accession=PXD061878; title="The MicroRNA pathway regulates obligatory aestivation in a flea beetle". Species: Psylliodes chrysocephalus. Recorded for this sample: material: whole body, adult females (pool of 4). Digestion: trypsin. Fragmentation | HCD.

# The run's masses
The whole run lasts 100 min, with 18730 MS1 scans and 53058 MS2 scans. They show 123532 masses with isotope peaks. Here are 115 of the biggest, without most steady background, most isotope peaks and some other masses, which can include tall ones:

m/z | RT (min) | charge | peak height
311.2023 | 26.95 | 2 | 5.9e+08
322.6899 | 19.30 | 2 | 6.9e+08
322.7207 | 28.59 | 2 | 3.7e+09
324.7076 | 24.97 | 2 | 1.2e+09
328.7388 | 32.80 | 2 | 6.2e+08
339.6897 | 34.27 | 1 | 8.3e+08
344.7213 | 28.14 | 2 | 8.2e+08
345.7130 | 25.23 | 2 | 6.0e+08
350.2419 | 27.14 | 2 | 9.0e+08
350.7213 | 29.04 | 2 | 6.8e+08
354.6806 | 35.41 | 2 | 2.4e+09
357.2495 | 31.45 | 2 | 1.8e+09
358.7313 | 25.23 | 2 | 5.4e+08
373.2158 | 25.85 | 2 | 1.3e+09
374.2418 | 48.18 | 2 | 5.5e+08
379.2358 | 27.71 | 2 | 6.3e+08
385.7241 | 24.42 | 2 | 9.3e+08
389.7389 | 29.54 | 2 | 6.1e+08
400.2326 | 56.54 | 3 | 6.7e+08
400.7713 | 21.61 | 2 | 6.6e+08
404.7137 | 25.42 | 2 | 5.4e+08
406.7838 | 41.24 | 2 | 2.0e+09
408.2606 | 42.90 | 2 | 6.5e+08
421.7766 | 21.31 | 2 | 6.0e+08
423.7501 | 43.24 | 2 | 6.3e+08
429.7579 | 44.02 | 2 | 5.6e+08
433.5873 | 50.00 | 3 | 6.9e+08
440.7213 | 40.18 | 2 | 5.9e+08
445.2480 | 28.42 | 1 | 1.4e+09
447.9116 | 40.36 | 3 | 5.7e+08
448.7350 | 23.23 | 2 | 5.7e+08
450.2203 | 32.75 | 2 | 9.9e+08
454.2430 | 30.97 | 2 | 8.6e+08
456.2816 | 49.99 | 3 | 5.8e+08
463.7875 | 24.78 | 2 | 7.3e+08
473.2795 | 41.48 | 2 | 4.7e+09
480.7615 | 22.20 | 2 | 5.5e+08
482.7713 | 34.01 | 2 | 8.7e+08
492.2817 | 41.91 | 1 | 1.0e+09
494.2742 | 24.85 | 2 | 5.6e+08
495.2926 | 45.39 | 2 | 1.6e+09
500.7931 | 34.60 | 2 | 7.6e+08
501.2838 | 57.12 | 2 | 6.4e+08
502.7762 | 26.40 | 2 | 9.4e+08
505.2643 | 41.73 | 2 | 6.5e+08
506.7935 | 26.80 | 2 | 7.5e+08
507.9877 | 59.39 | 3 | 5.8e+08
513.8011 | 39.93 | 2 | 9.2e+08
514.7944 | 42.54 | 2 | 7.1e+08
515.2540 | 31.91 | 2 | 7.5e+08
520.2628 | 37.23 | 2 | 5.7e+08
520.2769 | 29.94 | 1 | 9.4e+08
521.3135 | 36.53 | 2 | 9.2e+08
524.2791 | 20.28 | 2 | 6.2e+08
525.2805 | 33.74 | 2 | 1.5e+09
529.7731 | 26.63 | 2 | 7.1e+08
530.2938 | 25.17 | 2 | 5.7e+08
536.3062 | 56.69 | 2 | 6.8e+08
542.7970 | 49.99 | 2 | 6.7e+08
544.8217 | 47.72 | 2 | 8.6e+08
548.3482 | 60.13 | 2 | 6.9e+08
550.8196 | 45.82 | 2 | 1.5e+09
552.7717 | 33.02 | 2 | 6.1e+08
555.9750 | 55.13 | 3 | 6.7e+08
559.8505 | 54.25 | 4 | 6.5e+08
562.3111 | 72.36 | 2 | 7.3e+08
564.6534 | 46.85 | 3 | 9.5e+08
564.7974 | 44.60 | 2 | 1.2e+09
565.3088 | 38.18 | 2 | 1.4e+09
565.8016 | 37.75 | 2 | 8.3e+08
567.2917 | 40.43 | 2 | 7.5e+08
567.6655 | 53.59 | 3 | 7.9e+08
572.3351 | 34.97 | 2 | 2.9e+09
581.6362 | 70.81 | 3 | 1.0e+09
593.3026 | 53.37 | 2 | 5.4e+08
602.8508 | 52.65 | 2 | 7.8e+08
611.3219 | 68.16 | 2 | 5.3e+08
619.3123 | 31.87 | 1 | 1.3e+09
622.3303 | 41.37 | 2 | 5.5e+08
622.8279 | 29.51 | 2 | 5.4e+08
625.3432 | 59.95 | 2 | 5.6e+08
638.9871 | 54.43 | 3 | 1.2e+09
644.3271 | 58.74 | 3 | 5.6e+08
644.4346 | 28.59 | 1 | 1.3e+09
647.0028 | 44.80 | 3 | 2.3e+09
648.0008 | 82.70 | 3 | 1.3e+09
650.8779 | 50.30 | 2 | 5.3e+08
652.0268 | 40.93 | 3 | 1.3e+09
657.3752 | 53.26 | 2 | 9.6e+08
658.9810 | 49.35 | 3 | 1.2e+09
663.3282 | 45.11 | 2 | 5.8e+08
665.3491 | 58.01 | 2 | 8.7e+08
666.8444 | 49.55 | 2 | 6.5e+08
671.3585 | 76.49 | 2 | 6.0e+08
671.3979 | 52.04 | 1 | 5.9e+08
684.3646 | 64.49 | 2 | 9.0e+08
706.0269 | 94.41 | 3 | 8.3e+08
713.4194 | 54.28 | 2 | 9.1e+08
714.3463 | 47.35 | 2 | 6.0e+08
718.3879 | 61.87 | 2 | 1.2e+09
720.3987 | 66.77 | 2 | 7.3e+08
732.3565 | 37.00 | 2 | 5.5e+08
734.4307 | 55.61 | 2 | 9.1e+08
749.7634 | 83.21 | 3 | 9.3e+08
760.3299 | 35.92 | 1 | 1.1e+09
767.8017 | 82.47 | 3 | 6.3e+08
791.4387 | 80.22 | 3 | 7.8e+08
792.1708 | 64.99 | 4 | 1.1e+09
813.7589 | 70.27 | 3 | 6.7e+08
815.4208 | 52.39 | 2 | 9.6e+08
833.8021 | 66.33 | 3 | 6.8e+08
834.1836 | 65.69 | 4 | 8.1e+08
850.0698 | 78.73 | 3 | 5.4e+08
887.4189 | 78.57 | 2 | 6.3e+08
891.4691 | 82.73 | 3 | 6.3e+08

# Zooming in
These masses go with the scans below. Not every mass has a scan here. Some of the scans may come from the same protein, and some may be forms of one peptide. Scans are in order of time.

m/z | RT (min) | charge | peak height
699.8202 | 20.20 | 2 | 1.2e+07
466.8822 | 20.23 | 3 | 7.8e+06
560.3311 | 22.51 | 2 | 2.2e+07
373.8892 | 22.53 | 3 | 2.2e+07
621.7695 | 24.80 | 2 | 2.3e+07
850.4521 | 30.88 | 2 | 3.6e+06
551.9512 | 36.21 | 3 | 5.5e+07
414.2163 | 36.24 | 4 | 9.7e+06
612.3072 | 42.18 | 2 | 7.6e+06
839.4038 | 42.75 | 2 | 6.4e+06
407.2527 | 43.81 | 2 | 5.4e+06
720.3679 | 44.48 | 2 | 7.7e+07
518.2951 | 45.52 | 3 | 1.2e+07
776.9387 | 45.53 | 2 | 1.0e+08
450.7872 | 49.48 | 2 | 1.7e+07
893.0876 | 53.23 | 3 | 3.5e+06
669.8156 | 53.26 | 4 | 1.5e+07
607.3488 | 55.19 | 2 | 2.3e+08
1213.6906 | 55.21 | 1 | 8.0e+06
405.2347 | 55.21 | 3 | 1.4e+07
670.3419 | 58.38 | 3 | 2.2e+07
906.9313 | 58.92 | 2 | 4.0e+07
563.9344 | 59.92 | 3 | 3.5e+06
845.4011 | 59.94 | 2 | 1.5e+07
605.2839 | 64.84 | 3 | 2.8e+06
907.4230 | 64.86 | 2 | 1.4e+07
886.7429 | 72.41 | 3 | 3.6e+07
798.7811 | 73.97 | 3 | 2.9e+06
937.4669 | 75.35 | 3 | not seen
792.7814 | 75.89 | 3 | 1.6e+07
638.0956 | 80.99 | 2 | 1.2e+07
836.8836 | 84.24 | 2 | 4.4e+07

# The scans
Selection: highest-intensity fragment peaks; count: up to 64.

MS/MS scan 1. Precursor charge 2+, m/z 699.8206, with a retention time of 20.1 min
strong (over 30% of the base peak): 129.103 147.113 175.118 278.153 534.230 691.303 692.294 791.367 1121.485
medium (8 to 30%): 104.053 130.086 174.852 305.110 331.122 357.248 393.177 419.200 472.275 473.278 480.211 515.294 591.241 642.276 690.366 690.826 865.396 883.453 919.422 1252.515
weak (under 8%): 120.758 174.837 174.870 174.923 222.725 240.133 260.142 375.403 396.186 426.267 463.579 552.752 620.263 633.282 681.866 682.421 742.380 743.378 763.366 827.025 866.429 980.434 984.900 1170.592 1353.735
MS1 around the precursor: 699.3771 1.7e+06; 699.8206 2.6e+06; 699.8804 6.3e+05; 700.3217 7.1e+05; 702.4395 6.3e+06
Top hit: RFDDSAVQSDMK (very high, 99%)
Assignments: M immonium at 104.05 | y1-H2O at 129.10 | y1-NH3 at 130.09 | y1 at 147.11 | y2-H2O at 260.14 | y2 at 278.15 | int(QSD) at 331.12 | y3 at 393.18 | b7^2 at 396.19 | b3 at 419.20 | y4 at 480.21 | b4 at 534.23 | y5-NH3 at 591.24 | precursor-NH3^2 at 691.30 | b6 at 692.29 | a7 at 763.37 | b7 at 791.37 | y8 at 865.40 | b8 at 919.42 | y9 at 980.43 | b10 at 1121.49 | b11 at 1252.52

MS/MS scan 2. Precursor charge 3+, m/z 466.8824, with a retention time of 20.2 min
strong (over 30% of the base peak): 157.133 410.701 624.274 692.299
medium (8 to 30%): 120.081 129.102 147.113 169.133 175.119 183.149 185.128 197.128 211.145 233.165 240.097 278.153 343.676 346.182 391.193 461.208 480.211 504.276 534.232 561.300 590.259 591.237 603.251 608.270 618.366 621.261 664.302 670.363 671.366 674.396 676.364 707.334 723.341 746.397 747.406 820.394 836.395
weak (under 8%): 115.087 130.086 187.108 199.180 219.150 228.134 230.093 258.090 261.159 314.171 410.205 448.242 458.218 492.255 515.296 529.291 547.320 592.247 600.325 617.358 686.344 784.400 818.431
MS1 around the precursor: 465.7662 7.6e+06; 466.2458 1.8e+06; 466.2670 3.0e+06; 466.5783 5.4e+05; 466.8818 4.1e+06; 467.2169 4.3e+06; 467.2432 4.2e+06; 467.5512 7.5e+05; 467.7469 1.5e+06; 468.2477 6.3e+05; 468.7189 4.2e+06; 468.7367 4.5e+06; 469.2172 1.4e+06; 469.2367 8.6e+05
The same neutral mass as scan 1, in a different charge state and at about the same time. Recurring here: scan 1's b4, b6, y1, y2 and y4.
Top hit: RFDDSAVQSDMK (very high, 99%)
Assignments: F immonium at 120.08 | y1-H2O at 129.10 | y1-NH3 at 130.09 | y1 at 147.11 | y2 at 278.15 | precursor-NH3^3 at 461.21 | y4 at 480.21 | b4 at 534.23 | y5-H2O at 590.26 | b5-H2O at 603.25 | y5 at 608.27 | b5 at 621.26 | a6 at 664.30 | b6 at 692.30 | y6 at 707.33
Probably co-isolated: IPVYDGNR, 2+, precursor 467.24. Ions: y1 at 175.12 | b2 at 211.15 | y3 at 346.18 | y5 at 624.27 | y6 at 723.34 | y7 at 820.39

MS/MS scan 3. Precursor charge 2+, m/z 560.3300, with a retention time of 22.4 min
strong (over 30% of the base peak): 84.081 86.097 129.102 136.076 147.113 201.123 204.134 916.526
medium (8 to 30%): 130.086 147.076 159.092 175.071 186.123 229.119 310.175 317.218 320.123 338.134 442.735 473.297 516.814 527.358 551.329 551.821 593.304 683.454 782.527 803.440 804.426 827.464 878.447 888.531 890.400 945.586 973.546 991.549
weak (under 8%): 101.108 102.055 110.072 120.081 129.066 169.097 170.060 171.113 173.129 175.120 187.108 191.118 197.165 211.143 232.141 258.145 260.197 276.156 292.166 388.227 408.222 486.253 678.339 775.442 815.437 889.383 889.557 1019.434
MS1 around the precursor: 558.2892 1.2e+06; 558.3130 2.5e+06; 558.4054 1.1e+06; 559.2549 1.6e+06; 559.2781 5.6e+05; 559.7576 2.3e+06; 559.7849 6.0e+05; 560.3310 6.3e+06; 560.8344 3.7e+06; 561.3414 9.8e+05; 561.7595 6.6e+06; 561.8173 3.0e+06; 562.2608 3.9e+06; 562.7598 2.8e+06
Top hit: SSYVRPLIGK (very high, 99%)
Assignments: K-NH3 immonium at 84.08 | L/I immonium at 86.10 | K immonium at 101.11 | y1-H2O at 129.10 | y1-NH3 at 130.09 | Y immonium at 136.08 | a2 at 147.08 | y1 at 147.11 | int(IG) at 171.11 | b2 at 175.07 | y2-H2O at 186.12 | y2-NH3 at 187.11 | y2 at 204.13 | int(PL) at 211.14 | y3 at 317.22 | b3-H2O at 320.12 | b3 at 338.13 | y8^2 at 473.30 | y9^2 at 516.81 | y5 at 527.36 | precursor-H2O^2 at 551.33 | precursor-NH3^2 at 551.82 | b5 at 593.30 | y6 at 683.45 | a7 at 775.44 | y7 at 782.53 | b7 at 803.44 | a8 at 888.53 | b8 at 916.53 | y8 at 945.59 | b9 at 973.55

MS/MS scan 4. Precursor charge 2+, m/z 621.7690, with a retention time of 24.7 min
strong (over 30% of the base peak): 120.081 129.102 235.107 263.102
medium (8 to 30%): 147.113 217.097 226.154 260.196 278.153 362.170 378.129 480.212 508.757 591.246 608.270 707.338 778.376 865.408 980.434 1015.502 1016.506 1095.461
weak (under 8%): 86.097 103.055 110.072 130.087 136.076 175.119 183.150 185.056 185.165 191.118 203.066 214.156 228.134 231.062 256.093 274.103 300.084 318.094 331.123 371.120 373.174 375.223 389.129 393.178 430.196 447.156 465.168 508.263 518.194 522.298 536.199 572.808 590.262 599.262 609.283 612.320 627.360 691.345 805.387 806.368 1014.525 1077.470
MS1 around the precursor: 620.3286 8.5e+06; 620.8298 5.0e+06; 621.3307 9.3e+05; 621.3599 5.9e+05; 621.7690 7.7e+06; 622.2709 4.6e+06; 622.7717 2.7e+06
Compared with scan 2, the neutral mass is about 156.10 Da lighter. Recurring here: that scan's y1, y2, y4, y5 and y6. Shifted by that mass: that scan's b4 to 378.13 (b3 here), b6 to 536.20 (b5 here).
Top hit: FDDSAVQSDMK (very high, 99%)
Assignments: F immonium at 120.08 | y1-H2O at 129.10 | y1-NH3 at 130.09 | y1 at 147.11 | int(DS-H2O) at 185.06 | int(DS) at 203.07 | int(VQ) at 228.13 | int(DD) at 231.06 | a2 at 235.11 | int(DSA-H2O) at 256.09 | b2 at 263.10 | int(DSA) at 274.10 | y2 at 278.15 | int(DDS-H2O) at 300.08 | int(DDS) at 318.09 | int(QSD) at 331.12 | int(DSAV) at 373.17 | b3 at 378.13 | int(DDSA) at 389.13 | y3 at 393.18 | int(VQSD) at 430.20 | b4-H2O at 447.16 | y4 at 480.21 | b5 at 536.20 | y5-H2O at 590.26 | y5-NH3 at 591.25 | y5 at 608.27 | y6 at 707.34 | y7 at 778.38 | y8 at 865.41 | y9 at 980.43 | y10 at 1095.46

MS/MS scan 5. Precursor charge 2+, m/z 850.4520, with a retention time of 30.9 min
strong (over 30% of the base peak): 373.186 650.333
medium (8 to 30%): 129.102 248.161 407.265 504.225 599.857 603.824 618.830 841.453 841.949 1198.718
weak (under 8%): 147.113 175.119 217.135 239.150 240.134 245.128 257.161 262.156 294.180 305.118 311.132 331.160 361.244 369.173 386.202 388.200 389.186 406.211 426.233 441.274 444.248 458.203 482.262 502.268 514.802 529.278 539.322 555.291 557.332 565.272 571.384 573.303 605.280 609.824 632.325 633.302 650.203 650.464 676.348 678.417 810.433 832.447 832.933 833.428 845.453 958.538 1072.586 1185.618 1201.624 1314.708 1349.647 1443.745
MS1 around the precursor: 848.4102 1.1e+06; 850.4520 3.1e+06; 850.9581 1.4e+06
Top hit: QKELENIC[Carbamidomethyl]NPIITK (high, 90%)
Assignments: y1-H2O at 129.10 | y1 at 147.11 | b2-H2O at 239.15 | b2-NH3 at 240.13 | y2 at 248.16 | b2 at 257.16 | y3 at 361.24 | b3-NH3 at 369.17 | b3 at 386.20 | b4-NH3 at 482.26 | b9^2 at 565.27 | y5 at 571.38 | b10-NH3^2 at 605.28 | precursor-H2O^2 at 841.45 | precursor-NH3^2 at 841.95 | y7 at 845.45 | y8 at 958.54 | y9 at 1072.59 | y10 at 1201.62 | y11 at 1314.71 | y12 at 1443.75

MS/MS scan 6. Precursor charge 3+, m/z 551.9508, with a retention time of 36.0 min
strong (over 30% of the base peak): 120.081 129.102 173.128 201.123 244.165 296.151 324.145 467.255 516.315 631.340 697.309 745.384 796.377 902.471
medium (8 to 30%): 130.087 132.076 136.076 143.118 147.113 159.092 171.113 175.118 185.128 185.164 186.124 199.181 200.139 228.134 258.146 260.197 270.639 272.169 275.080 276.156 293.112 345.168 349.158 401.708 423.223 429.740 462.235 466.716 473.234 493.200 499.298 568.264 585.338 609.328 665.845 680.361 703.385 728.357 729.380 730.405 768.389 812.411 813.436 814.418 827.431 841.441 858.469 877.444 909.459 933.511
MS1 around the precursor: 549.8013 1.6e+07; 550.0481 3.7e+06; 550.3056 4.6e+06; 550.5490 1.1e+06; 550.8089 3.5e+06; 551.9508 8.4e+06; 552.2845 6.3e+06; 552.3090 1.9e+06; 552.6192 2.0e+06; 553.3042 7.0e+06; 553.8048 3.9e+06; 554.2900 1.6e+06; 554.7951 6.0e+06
Top hit: HWPFEVLNDSGKPK (very high, 99%)
Assignments: F immonium at 120.08 | y1-H2O at 129.10 | y1-NH3 at 130.09 | y1 at 147.11 | W immonium at 159.09 | int(GK) at 186.12 | int(LN-CO) at 200.14 | int(LN) at 228.13 | y2 at 244.17 | a2 at 296.15 | b2 at 324.15 | b5^2 at 349.16 | y8^2 at 429.74 | y5 at 516.32 | b4 at 568.26 | y6 at 631.34 | b5 at 697.31 | y7-NH3 at 728.36 | y7 at 745.38 | b6 at 796.38 | y8-NH3 at 841.44 | y8 at 858.47 | b7 at 909.46

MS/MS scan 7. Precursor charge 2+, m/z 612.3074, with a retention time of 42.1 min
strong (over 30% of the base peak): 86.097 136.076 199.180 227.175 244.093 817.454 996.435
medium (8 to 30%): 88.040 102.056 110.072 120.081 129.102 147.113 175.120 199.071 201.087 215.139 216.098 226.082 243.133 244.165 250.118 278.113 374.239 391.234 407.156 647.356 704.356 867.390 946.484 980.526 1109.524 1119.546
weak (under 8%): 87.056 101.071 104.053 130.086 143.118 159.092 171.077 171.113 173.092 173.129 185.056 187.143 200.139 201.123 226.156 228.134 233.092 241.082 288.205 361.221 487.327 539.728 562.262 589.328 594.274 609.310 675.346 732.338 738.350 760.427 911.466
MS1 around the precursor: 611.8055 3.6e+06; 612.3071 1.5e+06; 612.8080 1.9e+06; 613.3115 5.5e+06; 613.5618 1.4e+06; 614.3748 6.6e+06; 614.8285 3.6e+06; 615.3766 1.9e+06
Top hit: NEYGLC[Carbamidomethyl]INIK (very high, 99%)
Assignments: L/I immonium at 86.10 | a1 at 87.06 | E immonium at 102.06 | y1-H2O at 129.10 | y1-NH3 at 130.09 | Y immonium at 136.08 | y1 at 147.11 | a2 at 216.10 | b2-H2O at 226.08 | b2 at 244.09 | y3 at 374.24 | b3 at 407.16 | y4 at 487.33 | y5 at 647.36 | y6 at 760.43 | y7 at 817.45 | y8 at 980.53

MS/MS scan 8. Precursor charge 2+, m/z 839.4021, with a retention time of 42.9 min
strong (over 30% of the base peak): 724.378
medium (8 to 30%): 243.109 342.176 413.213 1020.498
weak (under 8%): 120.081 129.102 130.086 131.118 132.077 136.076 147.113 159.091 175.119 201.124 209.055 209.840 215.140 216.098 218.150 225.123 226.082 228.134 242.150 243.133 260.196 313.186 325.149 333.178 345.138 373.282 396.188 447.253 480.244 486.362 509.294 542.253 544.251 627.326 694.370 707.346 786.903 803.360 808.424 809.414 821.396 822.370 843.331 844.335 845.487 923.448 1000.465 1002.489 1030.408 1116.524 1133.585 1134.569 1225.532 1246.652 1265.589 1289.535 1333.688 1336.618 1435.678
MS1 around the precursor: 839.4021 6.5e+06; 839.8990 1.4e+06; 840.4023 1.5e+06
Top hit: NQVAMNPN[Deamidated]NTIFDAK (moderate, 80%); else NQVAMNPNN[Deamidated]TIFDAK (very low, 15%)
Assignments (best match): F immonium at 120.08 | y1-H2O at 129.10 | y1-NH3 at 130.09 | y1 at 147.11 | y2-NH3 at 201.12 | int(TI) at 215.14 | int(NT) at 216.10 | y2 at 218.15 | b2-NH3 at 226.08 | int(QV) at 228.13 | b2 at 243.11 | b3-NH3 at 325.15 | y3 at 333.18 | b3 at 342.18 | b4-NH3 at 396.19 | b4 at 413.21 | y4 at 480.24 | b5 at 544.25 | y6 at 694.37 | y7 at 808.42 | y8 at 923.45 | y9-H2O at 1002.49 | y9 at 1020.50 | y10-H2O at 1116.52 | y11 at 1265.59 | y12 at 1336.62 | y13 at 1435.68

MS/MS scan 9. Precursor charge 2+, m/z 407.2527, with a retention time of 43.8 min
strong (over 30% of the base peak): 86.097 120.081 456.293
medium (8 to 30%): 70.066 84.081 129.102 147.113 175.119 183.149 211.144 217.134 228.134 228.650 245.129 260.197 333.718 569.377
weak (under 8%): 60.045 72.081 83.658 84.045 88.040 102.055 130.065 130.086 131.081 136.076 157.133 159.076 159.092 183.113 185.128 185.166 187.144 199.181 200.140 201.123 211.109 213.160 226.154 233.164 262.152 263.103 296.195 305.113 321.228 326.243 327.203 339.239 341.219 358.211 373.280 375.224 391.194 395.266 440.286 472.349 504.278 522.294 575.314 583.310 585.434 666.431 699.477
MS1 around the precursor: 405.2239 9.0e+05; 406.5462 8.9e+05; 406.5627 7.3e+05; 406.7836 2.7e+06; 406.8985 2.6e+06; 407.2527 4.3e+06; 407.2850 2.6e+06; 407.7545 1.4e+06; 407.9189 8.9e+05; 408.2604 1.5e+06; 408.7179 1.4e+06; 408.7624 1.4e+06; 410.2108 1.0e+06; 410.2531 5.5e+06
Top hit: FPLPAIR (moderate, 70%)
Assignments: P immonium at 70.07 | L/I immonium at 86.10 | F immonium at 120.08 | int(AI-CO) at 157.13 | y1 at 175.12 | int(PL-CO) at 183.15 | int(AI) at 185.13 | int(PL) at 211.14 | a2 at 217.13 | y4^2 at 228.65 | b2 at 245.13 | y6^2 at 333.72 | b3 at 358.21 | int(LPAI) at 395.27 | y4 at 456.29 | y5 at 569.38 | y6 at 666.43

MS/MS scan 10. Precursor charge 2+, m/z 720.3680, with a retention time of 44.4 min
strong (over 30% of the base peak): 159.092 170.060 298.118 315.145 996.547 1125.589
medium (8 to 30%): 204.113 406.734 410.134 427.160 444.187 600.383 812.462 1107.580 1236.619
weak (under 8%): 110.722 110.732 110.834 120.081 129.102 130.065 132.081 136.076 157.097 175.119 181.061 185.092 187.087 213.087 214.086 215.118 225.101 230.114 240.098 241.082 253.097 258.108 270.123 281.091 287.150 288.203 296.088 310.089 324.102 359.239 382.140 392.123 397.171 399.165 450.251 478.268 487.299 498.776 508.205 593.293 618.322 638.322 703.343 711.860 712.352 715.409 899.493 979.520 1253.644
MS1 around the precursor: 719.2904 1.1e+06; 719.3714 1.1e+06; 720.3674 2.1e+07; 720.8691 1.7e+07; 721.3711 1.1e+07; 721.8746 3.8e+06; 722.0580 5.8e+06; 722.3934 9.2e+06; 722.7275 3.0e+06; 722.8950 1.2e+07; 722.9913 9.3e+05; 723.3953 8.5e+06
Top hit: WQEPSPDIQALR (very high, 99%)
Assignments: int(PS-CO) at 157.10 | W immonium at 159.09 | y1 at 175.12 | int(PS) at 185.09 | int(PD) at 213.09 | int(QE-CO) at 230.11 | int(QE-H2O) at 240.10 | int(QE) at 258.11 | a2 at 287.15 | y2 at 288.20 | b2-NH3 at 298.12 | b2 at 315.15 | y3 at 359.24 | int(PSPD) at 397.17 | y7^2 at 406.73 | b3-NH3 at 427.16 | b3 at 444.19 | y8^2 at 450.25 | y4 at 487.30 | y9^2 at 498.78 | y5 at 600.38 | y11-H2O^2 at 618.32 | precursor-NH3^2 at 711.86 | y6 at 715.41 | y7 at 812.46 | y8 at 899.49 | y9-NH3 at 979.52 | y9 at 996.55 | y10-H2O at 1107.58 | y10 at 1125.59 | y11-NH3 at 1236.62 | y11 at 1253.64

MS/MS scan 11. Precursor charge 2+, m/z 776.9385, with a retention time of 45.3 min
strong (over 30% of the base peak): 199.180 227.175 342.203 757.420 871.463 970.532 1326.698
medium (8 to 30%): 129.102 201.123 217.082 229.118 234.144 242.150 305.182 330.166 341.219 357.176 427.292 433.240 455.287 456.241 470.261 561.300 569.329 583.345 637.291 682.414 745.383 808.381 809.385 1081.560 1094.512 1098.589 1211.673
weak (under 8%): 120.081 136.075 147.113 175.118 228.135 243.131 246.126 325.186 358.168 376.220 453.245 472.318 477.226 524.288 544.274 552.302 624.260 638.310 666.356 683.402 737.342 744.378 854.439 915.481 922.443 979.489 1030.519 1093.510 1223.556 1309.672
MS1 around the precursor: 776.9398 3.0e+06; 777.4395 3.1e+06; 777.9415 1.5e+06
Top hit: IIDLQVNPVQGAASK (very high, 99%)
Assignments: y1-H2O at 129.10 | y1 at 147.11 | a2 at 199.18 | int(ID-CO) at 201.12 | b2 at 227.18 | int(QV) at 228.14 | int(ID) at 229.12 | y2 at 234.14 | int(LQ) at 242.15 | y3 at 305.18 | int(PVQ) at 325.19 | int(LQV) at 341.22 | b3 at 342.20 | int(DLQ) at 357.18 | y4 at 376.22 | a4 at 427.29 | y5 at 433.24 | int(PVQGA) at 453.25 | b4 at 455.29 | int(IDLQ) at 470.26 | y6-NH3 at 544.27 | y6 at 561.30 | b5 at 583.35 | b6 at 682.41 | y8 at 757.42 | y9-NH3 at 854.44 | y9 at 871.46 | y10 at 970.53 | y11-NH3 at 1081.56 | y11 at 1098.59 | y12 at 1211.67 | y13-NH3 at 1309.67 | y13 at 1326.70

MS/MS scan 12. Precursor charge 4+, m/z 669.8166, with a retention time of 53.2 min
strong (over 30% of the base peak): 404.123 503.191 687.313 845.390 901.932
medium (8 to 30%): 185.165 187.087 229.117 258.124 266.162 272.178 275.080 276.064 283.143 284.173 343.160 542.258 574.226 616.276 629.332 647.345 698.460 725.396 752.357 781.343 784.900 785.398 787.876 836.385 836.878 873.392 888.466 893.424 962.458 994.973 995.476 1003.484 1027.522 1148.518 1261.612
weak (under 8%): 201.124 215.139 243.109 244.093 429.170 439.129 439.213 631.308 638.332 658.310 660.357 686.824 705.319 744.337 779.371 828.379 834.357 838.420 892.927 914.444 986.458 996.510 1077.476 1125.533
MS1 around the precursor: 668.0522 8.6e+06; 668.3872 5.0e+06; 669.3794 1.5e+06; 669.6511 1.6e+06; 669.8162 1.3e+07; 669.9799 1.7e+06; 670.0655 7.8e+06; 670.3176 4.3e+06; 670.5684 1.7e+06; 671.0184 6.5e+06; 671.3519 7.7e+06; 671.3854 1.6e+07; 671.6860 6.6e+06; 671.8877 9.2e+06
Top hit: C[Carbamidomethyl]NEVIAWLDANQLADKEEYEHK picked at isotope +1 (very high, 99%)
Assignments: int(EV-CO) at 201.12 | int(EV) at 229.12 | int(NQ) at 243.11 | int(NE) at 244.09 | int(AW) at 258.12 | y2-H2O at 266.16 | b2 at 275.08 | y2 at 284.17 | int(NEV) at 343.16 | b3 at 404.12 | int(DANQ) at 429.17 | b4 at 503.19 | b5 at 616.28 | y10^2 at 631.31 | y11-NH3^2 at 686.82 | b6 at 687.31 | y5 at 705.32 | y12^2 at 752.36 | y13^2 at 787.88 | y6 at 834.36 | y14-H2O^2 at 836.39 | y14-NH3^2 at 836.88 | y14^2 at 845.39 | b7 at 873.39 | y15-H2O^2 at 892.93 | y15-NH3^2 at 893.42 | y15^2 at 901.93 | y7 at 962.46 | y16^2 at 994.97 | y16^2 isotope at 995.48 | y8 at 1077.48 | y9 at 1148.52 | y10 at 1261.61

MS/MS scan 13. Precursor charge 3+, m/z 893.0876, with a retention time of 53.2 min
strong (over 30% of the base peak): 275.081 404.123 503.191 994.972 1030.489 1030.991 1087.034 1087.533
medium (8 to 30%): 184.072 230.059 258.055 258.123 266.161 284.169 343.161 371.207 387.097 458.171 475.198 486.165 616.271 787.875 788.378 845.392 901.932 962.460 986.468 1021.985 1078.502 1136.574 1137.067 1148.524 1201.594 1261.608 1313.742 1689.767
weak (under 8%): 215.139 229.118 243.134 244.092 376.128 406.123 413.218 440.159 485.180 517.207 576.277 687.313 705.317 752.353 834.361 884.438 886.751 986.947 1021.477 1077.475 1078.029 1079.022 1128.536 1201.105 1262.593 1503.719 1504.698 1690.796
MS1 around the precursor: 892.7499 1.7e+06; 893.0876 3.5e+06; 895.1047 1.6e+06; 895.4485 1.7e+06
Top hit: C[Carbamidomethyl]NEVIAWLDANQLADKEEYEHK picked at isotope +2 (very high, 99%)
Assignments: int(EV) at 229.12 | int(NE) at 244.09 | b2-NH3 at 258.06 | int(AW) at 258.12 | y2-H2O at 266.16 | b2 at 275.08 | y2 at 284.17 | int(NEV) at 343.16 | int(IAW) at 371.21 | a3 at 376.13 | b3-NH3 at 387.10 | b3 at 404.12 | y3 at 413.22 | a4 at 475.20 | b4-H2O at 485.18 | b4-NH3 at 486.17 | b4 at 503.19 | y4 at 576.28 | b5 at 616.27 | b6 at 687.31 | y5 at 705.32 | y12^2 at 752.35 | y13^2 at 787.88 | y13^2 isotope at 788.38 | y6 at 834.36 | y14^2 at 845.39 | precursor-NH3^3 at 886.75 | y15^2 at 901.93 | y7 at 962.46 | b8 at 986.47 | y16^2 at 994.97 | y17-H2O^2 at 1021.48 | y17-NH3^2 at 1021.99 | y17^2 at 1030.49 | y17^2 isotope at 1030.99 | y8 at 1077.48 | y18-H2O^2 at 1078.03 | y18-NH3^2 at 1078.50 | y18^2 at 1087.03 | y18^2 isotope at 1087.53 | y19^2 at 1136.57 | y19^2 isotope at 1137.07 | y9 at 1148.52 | y20^2 at 1201.11 | y10 at 1261.61 | y12 at 1503.72 | y14 at 1689.77

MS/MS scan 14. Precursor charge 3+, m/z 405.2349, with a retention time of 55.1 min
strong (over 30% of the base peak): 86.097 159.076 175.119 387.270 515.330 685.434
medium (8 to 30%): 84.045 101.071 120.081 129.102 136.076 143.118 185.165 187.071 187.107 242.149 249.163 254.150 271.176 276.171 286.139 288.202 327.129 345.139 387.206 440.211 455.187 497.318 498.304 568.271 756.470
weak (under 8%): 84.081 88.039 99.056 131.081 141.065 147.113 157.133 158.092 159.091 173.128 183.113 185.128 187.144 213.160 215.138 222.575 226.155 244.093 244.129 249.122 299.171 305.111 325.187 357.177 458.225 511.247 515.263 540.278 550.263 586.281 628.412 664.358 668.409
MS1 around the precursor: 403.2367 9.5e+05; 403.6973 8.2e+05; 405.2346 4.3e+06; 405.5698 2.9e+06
Top hit: DAGTIAGLQVLR (very high, 99%)
Assignments: Q-NH3 immonium at 84.05 | L/I immonium at 86.10 | a1 at 88.04 | Q immonium at 101.07 | int(IA-CO) at 157.13 | y1-NH3 at 158.09 | a2 at 159.08 | y1 at 175.12 | int(IA) at 185.13 | int(VL-CO) at 185.17 | b2 at 187.07 | int(TI-CO) at 187.14 | int(VL) at 213.16 | int(TI) at 215.14 | int(LQ) at 242.15 | b3 at 244.09 | y2-NH3 at 271.18 | y2 at 288.20 | int(GLQ) at 299.17 | b4-H2O at 327.13 | b4 at 345.14 | y3 at 387.27 | b5-H2O at 440.21 | b5 at 458.23 | y4-H2O at 497.32 | y4-NH3 at 498.30 | b6-H2O at 511.25 | y4 at 515.33 | b7-H2O at 568.27 | b7 at 586.28 | y5 at 628.41 | y6-NH3 at 668.41 | y6 at 685.43 | y7 at 756.47

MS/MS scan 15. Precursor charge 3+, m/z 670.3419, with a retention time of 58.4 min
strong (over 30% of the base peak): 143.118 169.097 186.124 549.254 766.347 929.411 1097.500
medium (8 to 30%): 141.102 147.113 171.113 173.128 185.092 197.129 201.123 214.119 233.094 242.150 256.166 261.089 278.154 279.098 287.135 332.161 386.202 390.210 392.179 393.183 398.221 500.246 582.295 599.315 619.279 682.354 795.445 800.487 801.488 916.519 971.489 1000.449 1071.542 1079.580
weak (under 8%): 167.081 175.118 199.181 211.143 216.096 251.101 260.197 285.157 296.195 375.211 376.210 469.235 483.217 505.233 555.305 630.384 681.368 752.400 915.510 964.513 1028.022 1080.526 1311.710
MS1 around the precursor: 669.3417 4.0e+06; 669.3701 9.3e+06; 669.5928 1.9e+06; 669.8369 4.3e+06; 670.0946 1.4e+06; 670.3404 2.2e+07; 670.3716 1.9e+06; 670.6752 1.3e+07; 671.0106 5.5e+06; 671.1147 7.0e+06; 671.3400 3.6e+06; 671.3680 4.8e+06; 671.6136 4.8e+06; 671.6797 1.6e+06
Top hit: NVTNAVITVPAYFNDSQR (very high, 99%)
Assignments: int(PA-CO) at 141.10 | int(AV-CO) at 143.12 | int(PA) at 169.10 | int(AV) at 171.11 | int(VT-CO) at 173.13 | y1 at 175.12 | a2 at 186.12 | int(VP) at 197.13 | int(VT) at 201.12 | b2 at 214.12 | int(TN) at 216.10 | int(NAV) at 285.16 | int(TNA) at 287.14 | int(PAY) at 332.16 | int(VTNA) at 386.20 | y3 at 390.21 | b5-NH3 at 483.22 | b5 at 500.25 | y4 at 505.23 | y9^2 at 549.25 | b6 at 599.32 | y5 at 619.28 | y6 at 766.35 | y7 at 929.41 | y8 at 1000.45 | y9 at 1097.50

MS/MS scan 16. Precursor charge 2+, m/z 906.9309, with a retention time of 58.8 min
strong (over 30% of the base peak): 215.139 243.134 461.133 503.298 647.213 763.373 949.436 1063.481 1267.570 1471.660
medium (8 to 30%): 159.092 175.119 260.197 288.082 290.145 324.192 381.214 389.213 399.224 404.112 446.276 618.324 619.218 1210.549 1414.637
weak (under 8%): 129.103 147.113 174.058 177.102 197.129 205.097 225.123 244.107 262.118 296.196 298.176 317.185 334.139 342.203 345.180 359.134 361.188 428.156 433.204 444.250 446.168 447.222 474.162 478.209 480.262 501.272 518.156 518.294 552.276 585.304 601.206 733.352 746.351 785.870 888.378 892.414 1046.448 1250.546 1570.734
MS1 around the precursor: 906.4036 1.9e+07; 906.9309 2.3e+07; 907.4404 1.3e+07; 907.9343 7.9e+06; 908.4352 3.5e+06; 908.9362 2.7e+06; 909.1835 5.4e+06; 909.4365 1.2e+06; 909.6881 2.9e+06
Top hit: EIVGFGFNGEPNYVDR (very high, 99%)
Assignments: y1 at 175.12 | int(GF-CO) at 177.10 | int(GF) at 205.10 | a2 at 215.14 | b2-H2O at 225.12 | b2 at 243.13 | int(FN) at 262.12 | y2 at 290.15 | b3-H2O at 324.19 | b3 at 342.20 | int(VGFG) at 361.19 | b4-H2O at 381.21 | y3 at 389.21 | b4 at 399.22 | y4 at 552.28 | b6-H2O at 585.30 | y6-NH3 at 746.35 | y6 at 763.37 | y14^2 at 785.87 | y7 at 892.41 | y8 at 949.44 | y9-NH3 at 1046.45 | y9 at 1063.48 | y10 at 1210.55 | y11-NH3 at 1250.55 | y11 at 1267.57 | y12 at 1414.64 | y13 at 1471.66 | y14 at 1570.73

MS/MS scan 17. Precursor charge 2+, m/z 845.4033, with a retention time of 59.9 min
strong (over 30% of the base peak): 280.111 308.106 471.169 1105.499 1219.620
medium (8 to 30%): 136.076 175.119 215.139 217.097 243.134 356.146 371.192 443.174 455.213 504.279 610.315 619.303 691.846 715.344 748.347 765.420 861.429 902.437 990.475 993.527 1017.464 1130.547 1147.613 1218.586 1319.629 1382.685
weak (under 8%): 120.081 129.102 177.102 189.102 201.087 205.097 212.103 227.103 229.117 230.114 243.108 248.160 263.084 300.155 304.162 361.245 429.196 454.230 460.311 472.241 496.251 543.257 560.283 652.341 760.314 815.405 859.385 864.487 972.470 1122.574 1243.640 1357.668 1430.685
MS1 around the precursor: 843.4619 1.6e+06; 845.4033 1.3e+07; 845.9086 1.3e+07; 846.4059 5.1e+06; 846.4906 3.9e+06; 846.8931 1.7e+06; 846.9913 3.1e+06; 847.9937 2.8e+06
Top hit: C[Carbamidomethyl]FYPEEVSSMVLTK (high, 90%)
Assignments: F immonium at 120.08 | y1-H2O at 129.10 | Y immonium at 136.08 | int(LT) at 215.14 | int(PE) at 227.10 | int(EV) at 229.12 | y2 at 248.16 | a2 at 280.11 | b2 at 308.11 | int(PEE) at 356.15 | y3 at 361.25 | a3 at 443.17 | int(PEEV) at 455.21 | y4 at 460.31 | b3 at 471.17 | y11^2 at 610.32 | y12^2 at 691.85 | y7 at 765.42 | y8 at 864.49 | y9 at 993.53 | y10 at 1122.57 | y11 at 1219.62 | y12 at 1382.69
Probably co-isolated: LEQTLDELEDSLER, 2+, precursor 845.41. Ions: y1 at 175.12 | b2 at 243.13 | y2 at 304.16 | b3 at 371.19 | b4 at 472.24 | y4 at 504.28 | y5 at 619.30 | y6 at 748.35 | y7 at 861.43 | y8 at 990.48 | y9 at 1105.50 | y10 at 1218.59 | y11 at 1319.63

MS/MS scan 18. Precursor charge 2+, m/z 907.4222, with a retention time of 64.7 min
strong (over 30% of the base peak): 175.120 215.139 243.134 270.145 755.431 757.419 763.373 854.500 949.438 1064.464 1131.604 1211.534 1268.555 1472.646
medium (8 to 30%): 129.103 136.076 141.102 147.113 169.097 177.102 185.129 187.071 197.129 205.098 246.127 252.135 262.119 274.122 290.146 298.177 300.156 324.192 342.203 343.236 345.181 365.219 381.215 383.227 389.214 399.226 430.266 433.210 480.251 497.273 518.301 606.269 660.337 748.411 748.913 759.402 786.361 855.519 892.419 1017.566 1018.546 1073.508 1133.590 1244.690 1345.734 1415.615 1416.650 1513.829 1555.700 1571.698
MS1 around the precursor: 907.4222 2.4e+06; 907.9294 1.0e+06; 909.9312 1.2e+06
Against scan 16, the neutral mass is about 0.98 Da heavier. Recurring here: that scan's b3, b4, y1, y2, y3, y6, y7 and y8. Shifted by that mass: scan 16's y9 to 1064.46, y10 to 1211.53, y11 to 1268.56, y12 to 1415.62, y13 to 1472.65.
Top hit: EIVGFGFN[Deamidated]GEPNYVDR (very high, 99%)
Assignments: Y immonium at 136.08 | y1 at 175.12 | int(GF-CO) at 177.10 | int(GE) at 187.07 | int(GF) at 205.10 | a2 at 215.14 | b2 at 243.13 | int(GFG) at 262.12 | y2 at 290.15 | b3-H2O at 324.19 | b3 at 342.20 | b4-H2O at 381.22 | y3 at 389.21 | b4 at 399.23 | y10^2 at 606.27 | y6 at 763.37 | y14^2 at 786.36 | y7 at 892.42 | y8 at 949.44 | y9 at 1064.46 | y10 at 1211.53 | y11 at 1268.56 | y12 at 1415.62 | y13 at 1472.65

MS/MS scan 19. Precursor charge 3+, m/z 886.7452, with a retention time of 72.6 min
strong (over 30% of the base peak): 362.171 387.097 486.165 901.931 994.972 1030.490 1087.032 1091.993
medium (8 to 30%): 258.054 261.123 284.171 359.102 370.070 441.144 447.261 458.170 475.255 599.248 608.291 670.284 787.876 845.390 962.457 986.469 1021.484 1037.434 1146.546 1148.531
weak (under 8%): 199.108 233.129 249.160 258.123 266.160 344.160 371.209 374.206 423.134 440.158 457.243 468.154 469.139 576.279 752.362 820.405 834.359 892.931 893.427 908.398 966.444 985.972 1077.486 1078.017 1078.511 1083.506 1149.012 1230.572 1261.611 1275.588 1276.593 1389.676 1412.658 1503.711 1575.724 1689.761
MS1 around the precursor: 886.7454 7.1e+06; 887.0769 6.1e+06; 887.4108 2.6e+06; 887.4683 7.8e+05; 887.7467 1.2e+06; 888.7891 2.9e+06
Top hit: C[Carbamidomethyl]N[Ammonia-loss]EVIAWLDANQLADKEEYEHK (moderate, 75%)
Assignments: b2 at 258.05 | int(AW) at 258.12 | y2-H2O at 266.16 | y2 at 284.17 | y5-H2O^2 at 344.16 | a3 at 359.10 | b3-NH3 at 370.07 | int(IAW) at 371.21 | b3 at 387.10 | a4 at 458.17 | b4-H2O at 468.15 | b4-NH3 at 469.14 | b4 at 486.17 | y4 at 576.28 | b5 at 599.25 | b6 at 670.28 | y12^2 at 752.36 | y13^2 at 787.88 | y6 at 834.36 | y14^2 at 845.39 | y15-H2O^2 at 892.93 | y15-NH3^2 at 893.43 | y15^2 at 901.93 | y7 at 962.46 | y16-H2O^2 at 985.97 | y16-H2O^2 isotope at 986.47 | y16^2 at 994.97 | y17-H2O^2 at 1021.48 | y17^2 at 1030.49 | y8 at 1077.49 | y18-H2O^2 at 1078.02 | y18-NH3^2 at 1078.51 | y18^2 at 1087.03 | y9 at 1148.53 | y10 at 1261.61 | y11 at 1389.68 | y12 at 1503.71 | y14 at 1689.76

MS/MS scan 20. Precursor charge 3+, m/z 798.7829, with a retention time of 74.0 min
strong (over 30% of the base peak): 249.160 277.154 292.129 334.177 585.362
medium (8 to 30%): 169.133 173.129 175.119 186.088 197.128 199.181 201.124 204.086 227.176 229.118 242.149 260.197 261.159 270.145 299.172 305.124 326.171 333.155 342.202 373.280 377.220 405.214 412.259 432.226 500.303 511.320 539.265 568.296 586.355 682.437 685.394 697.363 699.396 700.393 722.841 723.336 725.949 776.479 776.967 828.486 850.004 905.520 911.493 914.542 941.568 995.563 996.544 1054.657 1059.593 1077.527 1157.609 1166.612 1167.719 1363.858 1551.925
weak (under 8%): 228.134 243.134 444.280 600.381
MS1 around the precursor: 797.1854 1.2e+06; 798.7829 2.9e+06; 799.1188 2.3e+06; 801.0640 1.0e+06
Top hit: YLGAYQFTSPVLIIKDPDLIK (very high, 99%)
Assignments: int(PV-CO) at 169.13 | int(PV) at 197.13 | int(LI-CO) at 199.18 | int(DL-CO) at 201.12 | int(LI) at 227.18 | int(DL) at 229.12 | int(LGA) at 242.15 | a2 at 249.16 | y2 at 260.20 | b2 at 277.15 | int(YQ) at 292.13 | int(PDL) at 326.17 | b3 at 334.18 | int(DLI) at 342.20 | y3 at 373.28 | a4 at 377.22 | b4 at 405.21 | y5 at 585.36 | y12^2 at 682.44 | y6 at 700.39 | y13^2 at 725.95 | y14^2 at 776.48 | y7 at 828.49 | y15^2 at 850.00 | y16-NH3^2 at 905.52 | y8 at 941.57 | y17^2 at 995.56 | y9 at 1054.66 | y19^2 at 1059.59 | y10 at 1167.72 | y12 at 1363.86 | y14 at 1551.93

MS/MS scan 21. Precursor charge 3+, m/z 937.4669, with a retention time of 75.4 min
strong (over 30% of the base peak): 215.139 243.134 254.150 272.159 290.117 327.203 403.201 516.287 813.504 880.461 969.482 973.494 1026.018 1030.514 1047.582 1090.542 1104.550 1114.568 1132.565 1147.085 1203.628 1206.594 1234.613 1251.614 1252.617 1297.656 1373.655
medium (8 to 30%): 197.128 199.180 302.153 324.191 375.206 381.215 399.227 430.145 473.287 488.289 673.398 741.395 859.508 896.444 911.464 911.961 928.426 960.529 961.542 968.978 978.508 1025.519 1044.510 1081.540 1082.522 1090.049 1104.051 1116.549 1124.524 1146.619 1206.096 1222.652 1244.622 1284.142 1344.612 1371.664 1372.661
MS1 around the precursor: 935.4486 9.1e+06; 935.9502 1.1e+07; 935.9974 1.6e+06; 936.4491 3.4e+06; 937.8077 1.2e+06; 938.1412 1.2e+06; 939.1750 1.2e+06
Top hit: EIVGFGFNGEPNYVDRSDFPLPAIR picked at isotope +1 (high, 90%)
Assignments: a2 at 215.14 | b2 at 243.13 | b3-H2O at 324.19 | b4-H2O at 381.22 | b4 at 399.23 | y7 at 813.50 | y15^2 at 880.46 | y17^2 at 973.49 | y18^2 at 1030.51 | y19^2 at 1104.05 | y19^2 isotope at 1104.55 | y20^2 at 1132.57 | y21^2 at 1206.10 | y21^2 isotope at 1206.59 | y22^2 at 1234.61 | b23-H2O^2 at 1252.62 | y23^2 at 1284.14

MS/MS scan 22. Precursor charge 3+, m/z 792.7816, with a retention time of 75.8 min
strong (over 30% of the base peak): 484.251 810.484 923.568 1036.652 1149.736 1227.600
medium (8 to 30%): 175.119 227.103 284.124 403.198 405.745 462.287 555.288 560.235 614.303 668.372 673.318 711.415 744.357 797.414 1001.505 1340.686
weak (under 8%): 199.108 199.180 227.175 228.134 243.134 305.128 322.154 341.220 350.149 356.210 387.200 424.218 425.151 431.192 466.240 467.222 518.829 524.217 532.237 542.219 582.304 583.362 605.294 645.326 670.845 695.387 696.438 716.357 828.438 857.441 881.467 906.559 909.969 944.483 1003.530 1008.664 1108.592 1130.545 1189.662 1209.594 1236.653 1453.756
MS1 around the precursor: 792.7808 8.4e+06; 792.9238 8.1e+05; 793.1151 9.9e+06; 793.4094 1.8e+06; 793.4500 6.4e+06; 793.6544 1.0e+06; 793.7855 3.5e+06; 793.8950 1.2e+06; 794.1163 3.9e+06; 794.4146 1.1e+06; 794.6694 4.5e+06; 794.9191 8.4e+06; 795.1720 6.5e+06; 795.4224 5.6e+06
Top hit: no confident match

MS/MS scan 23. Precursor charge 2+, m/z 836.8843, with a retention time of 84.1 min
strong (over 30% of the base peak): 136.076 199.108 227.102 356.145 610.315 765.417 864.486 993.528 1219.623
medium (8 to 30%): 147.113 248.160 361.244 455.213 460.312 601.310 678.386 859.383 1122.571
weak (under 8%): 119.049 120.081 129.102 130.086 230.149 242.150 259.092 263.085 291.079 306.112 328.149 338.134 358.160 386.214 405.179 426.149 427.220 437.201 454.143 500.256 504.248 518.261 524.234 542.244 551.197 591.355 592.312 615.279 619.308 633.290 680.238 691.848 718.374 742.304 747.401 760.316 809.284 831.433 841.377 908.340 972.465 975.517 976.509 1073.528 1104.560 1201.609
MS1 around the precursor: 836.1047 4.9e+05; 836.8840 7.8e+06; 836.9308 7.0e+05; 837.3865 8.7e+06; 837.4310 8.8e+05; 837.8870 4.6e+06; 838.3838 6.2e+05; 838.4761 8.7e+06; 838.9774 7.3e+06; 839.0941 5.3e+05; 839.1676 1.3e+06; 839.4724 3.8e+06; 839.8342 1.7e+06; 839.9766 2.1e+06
Against scan 17, the neutral mass is about 17.04 Da lighter. Recurring here: that scan's y4, y7, y8, y9, y10, y11, y11^2 and y12^2. Shifted by that mass: scan 17's b3 to 454.14.
Top hit: C[Pyro-carbamidomethyl]FYPEEVSSMVLTK (moderate, 75%)
Assignments: F immonium at 120.08 | y1-H2O at 129.10 | y1-NH3 at 130.09 | Y immonium at 136.08 | y1 at 147.11 | int(PE-CO) at 199.11 | int(PE) at 227.10 | y2-H2O at 230.15 | y2 at 248.16 | int(EE) at 259.09 | a2 at 263.09 | b2 at 291.08 | int(SSM) at 306.11 | int(PEE-H2O) at 338.13 | int(PEE) at 356.15 | int(EEV) at 358.16 | y3 at 361.24 | int(VSSM) at 405.18 | a3 at 426.15 | b3 at 454.14 | int(PEEV) at 455.21 | y4 at 460.31 | int(PEEVS) at 542.24 | b4 at 551.20 | y5 at 591.36 | y11-H2O^2 at 601.31 | y11^2 at 610.32 | y6 at 678.39 | b5 at 680.24 | y12^2 at 691.85 | y7-H2O at 747.40 | y7 at 765.42 | b6 at 809.28 | y8 at 864.49 | y9-H2O at 975.52 | y9-NH3 at 976.51 | y9 at 993.53 | y10-H2O at 1104.56 | y10 at 1122.57 | y11-H2O at 1201.61 | y11 at 1219.62

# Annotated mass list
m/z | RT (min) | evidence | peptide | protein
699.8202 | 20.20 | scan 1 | RFDDSAVQSDMK | Heat shock 70 kDa protein cognate 4 (A0A9P0D3D0)
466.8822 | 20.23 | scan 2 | RFDDSAVQSDMK | Heat shock 70 kDa protein cognate 4 (A0A9P0D3D0)
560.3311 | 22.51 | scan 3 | SSYVRPLIGK | Cytochrome c oxidase subunit 4 (A0A9P0D333)
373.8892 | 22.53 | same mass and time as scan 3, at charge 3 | SSYVRPLIGK | Cytochrome c oxidase subunit 4 (A0A9P0D333)
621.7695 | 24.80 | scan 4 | FDDSAVQSDMK | Heat shock 70 kDa protein cognate 4 (A0A9P0D3D0)
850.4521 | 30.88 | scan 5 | QKELENIC[Carbamidomethyl]NPIITK | Heat shock 70 kDa protein cognate 4 (A0A9P0D3D0)
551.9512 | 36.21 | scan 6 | HWPFEVLNDSGKPK | Heat shock 70 kDa protein cognate 4 (A0A9P0D3D0)
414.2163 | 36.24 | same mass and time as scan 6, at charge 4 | HWPFEVLNDSGKPK | Heat shock 70 kDa protein cognate 4 (A0A9P0D3D0)
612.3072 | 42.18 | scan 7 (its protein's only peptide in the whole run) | NEYGLC[Carbamidomethyl]INIK | CLIP domain-containing serine protease (A0A9P0CH84) (rests on one peptide)
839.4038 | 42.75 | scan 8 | NQVAMNPN[Deamidated]NTIFDAK (site uncertain) | Heat shock 70 kDa protein cognate 4 (A0A9P0D3D0)
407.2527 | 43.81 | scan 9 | FPLPAIR (uncertain) | Cytochrome c oxidase subunit 4 (A0A9P0D333), if the peptide is right
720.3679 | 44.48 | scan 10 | WQEPSPDIQALR | Cytochrome c oxidase subunit 4 (A0A9P0D333)
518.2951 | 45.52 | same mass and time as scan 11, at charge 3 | IIDLQVNPVQGAASK | Cytochrome c oxidase subunit 4 (A0A9P0D333)
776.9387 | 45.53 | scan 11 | IIDLQVNPVQGAASK | Cytochrome c oxidase subunit 4 (A0A9P0D333)
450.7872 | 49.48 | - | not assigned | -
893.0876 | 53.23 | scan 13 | C[Carbamidomethyl]NEVIAWLDANQLADKEEYEHK picked at isotope +2 | Heat shock 70 kDa protein cognate 4 (A0A9P0D3D0)
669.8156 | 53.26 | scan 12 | C[Carbamidomethyl]NEVIAWLDANQLADKEEYEHK picked at isotope +1 | Heat shock 70 kDa protein cognate 4 (A0A9P0D3D0)
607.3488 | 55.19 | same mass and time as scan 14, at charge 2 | DAGTIAGLQVLR | Heat shock 70 kDa protein cognate 4 (A0A9P0D3D0)
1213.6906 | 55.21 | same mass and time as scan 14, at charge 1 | DAGTIAGLQVLR | Heat shock 70 kDa protein cognate 4 (A0A9P0D3D0)
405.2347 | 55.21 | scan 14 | DAGTIAGLQVLR | Heat shock 70 kDa protein cognate 4 (A0A9P0D3D0)
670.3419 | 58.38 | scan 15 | NVTNAVITVPAYFNDSQR | Heat shock 70 kDa protein cognate 4 (A0A9P0D3D0)
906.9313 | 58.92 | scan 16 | EIVGFGFNGEPNYVDR | Cytochrome c oxidase subunit 4 (A0A9P0D333)
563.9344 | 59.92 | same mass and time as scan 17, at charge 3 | C[Carbamidomethyl]FYPEEVSSMVLTK | Heat shock 70 kDa protein cognate 4 (A0A9P0D3D0)
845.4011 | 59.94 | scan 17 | C[Carbamidomethyl]FYPEEVSSMVLTK | Heat shock 70 kDa protein cognate 4 (A0A9P0D3D0)
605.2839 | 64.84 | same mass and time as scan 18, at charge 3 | EIVGFGFN[Deamidated]GEPNYVDR | Cytochrome c oxidase subunit 4 (A0A9P0D333)
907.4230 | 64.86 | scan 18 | EIVGFGFN[Deamidated]GEPNYVDR | Cytochrome c oxidase subunit 4 (A0A9P0D333)
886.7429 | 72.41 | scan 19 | C[Carbamidomethyl]N[Ammonia-loss]EVIAWLDANQLADKEEYEHK (uncertain) | Heat shock 70 kDa protein cognate 4 (A0A9P0D3D0), if the peptide is right
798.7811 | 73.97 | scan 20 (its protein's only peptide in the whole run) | YLGAYQFTSPVLIIKDPDLIK | Cytochrome P450 (A0A9P0DB39) (rests on one peptide)
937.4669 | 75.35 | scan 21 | EIVGFGFNGEPNYVDRSDFPLPAIR picked at isotope +1 | Cytochrome c oxidase subunit 4 (A0A9P0D333)
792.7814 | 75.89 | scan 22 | not assigned | -
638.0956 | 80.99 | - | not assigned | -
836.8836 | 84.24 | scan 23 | C[Pyro-carbamidomethyl]FYPEEVSSMVLTK (uncertain) | Heat shock 70 kDa protein cognate 4 (A0A9P0D3D0), if the peptide is right

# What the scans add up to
- Scans 1, 2, 4, 5, 6, 8, 12, 13, 14, 15 and 17: 9 peptides of Heat shock 70 kDa protein cognate 4 (PSYICH_LOCUS11085, A0A9P0D3D0). These scans cover residues 58-72, 78-103, 114-127, 139-156, 161-172 and 575-610 of its 650 residues. Scans 19 and 23 may belong here too.
- Scans 3, 10, 11, 16, 18 and 21: 5 peptides of Cytochrome c oxidase subunit 4 (PSYICH_LOCUS10883, A0A9P0D333). These scans cover residues 27-36, 38-74 and 156-170 of its 180 residues. Scan 9 may belong here too.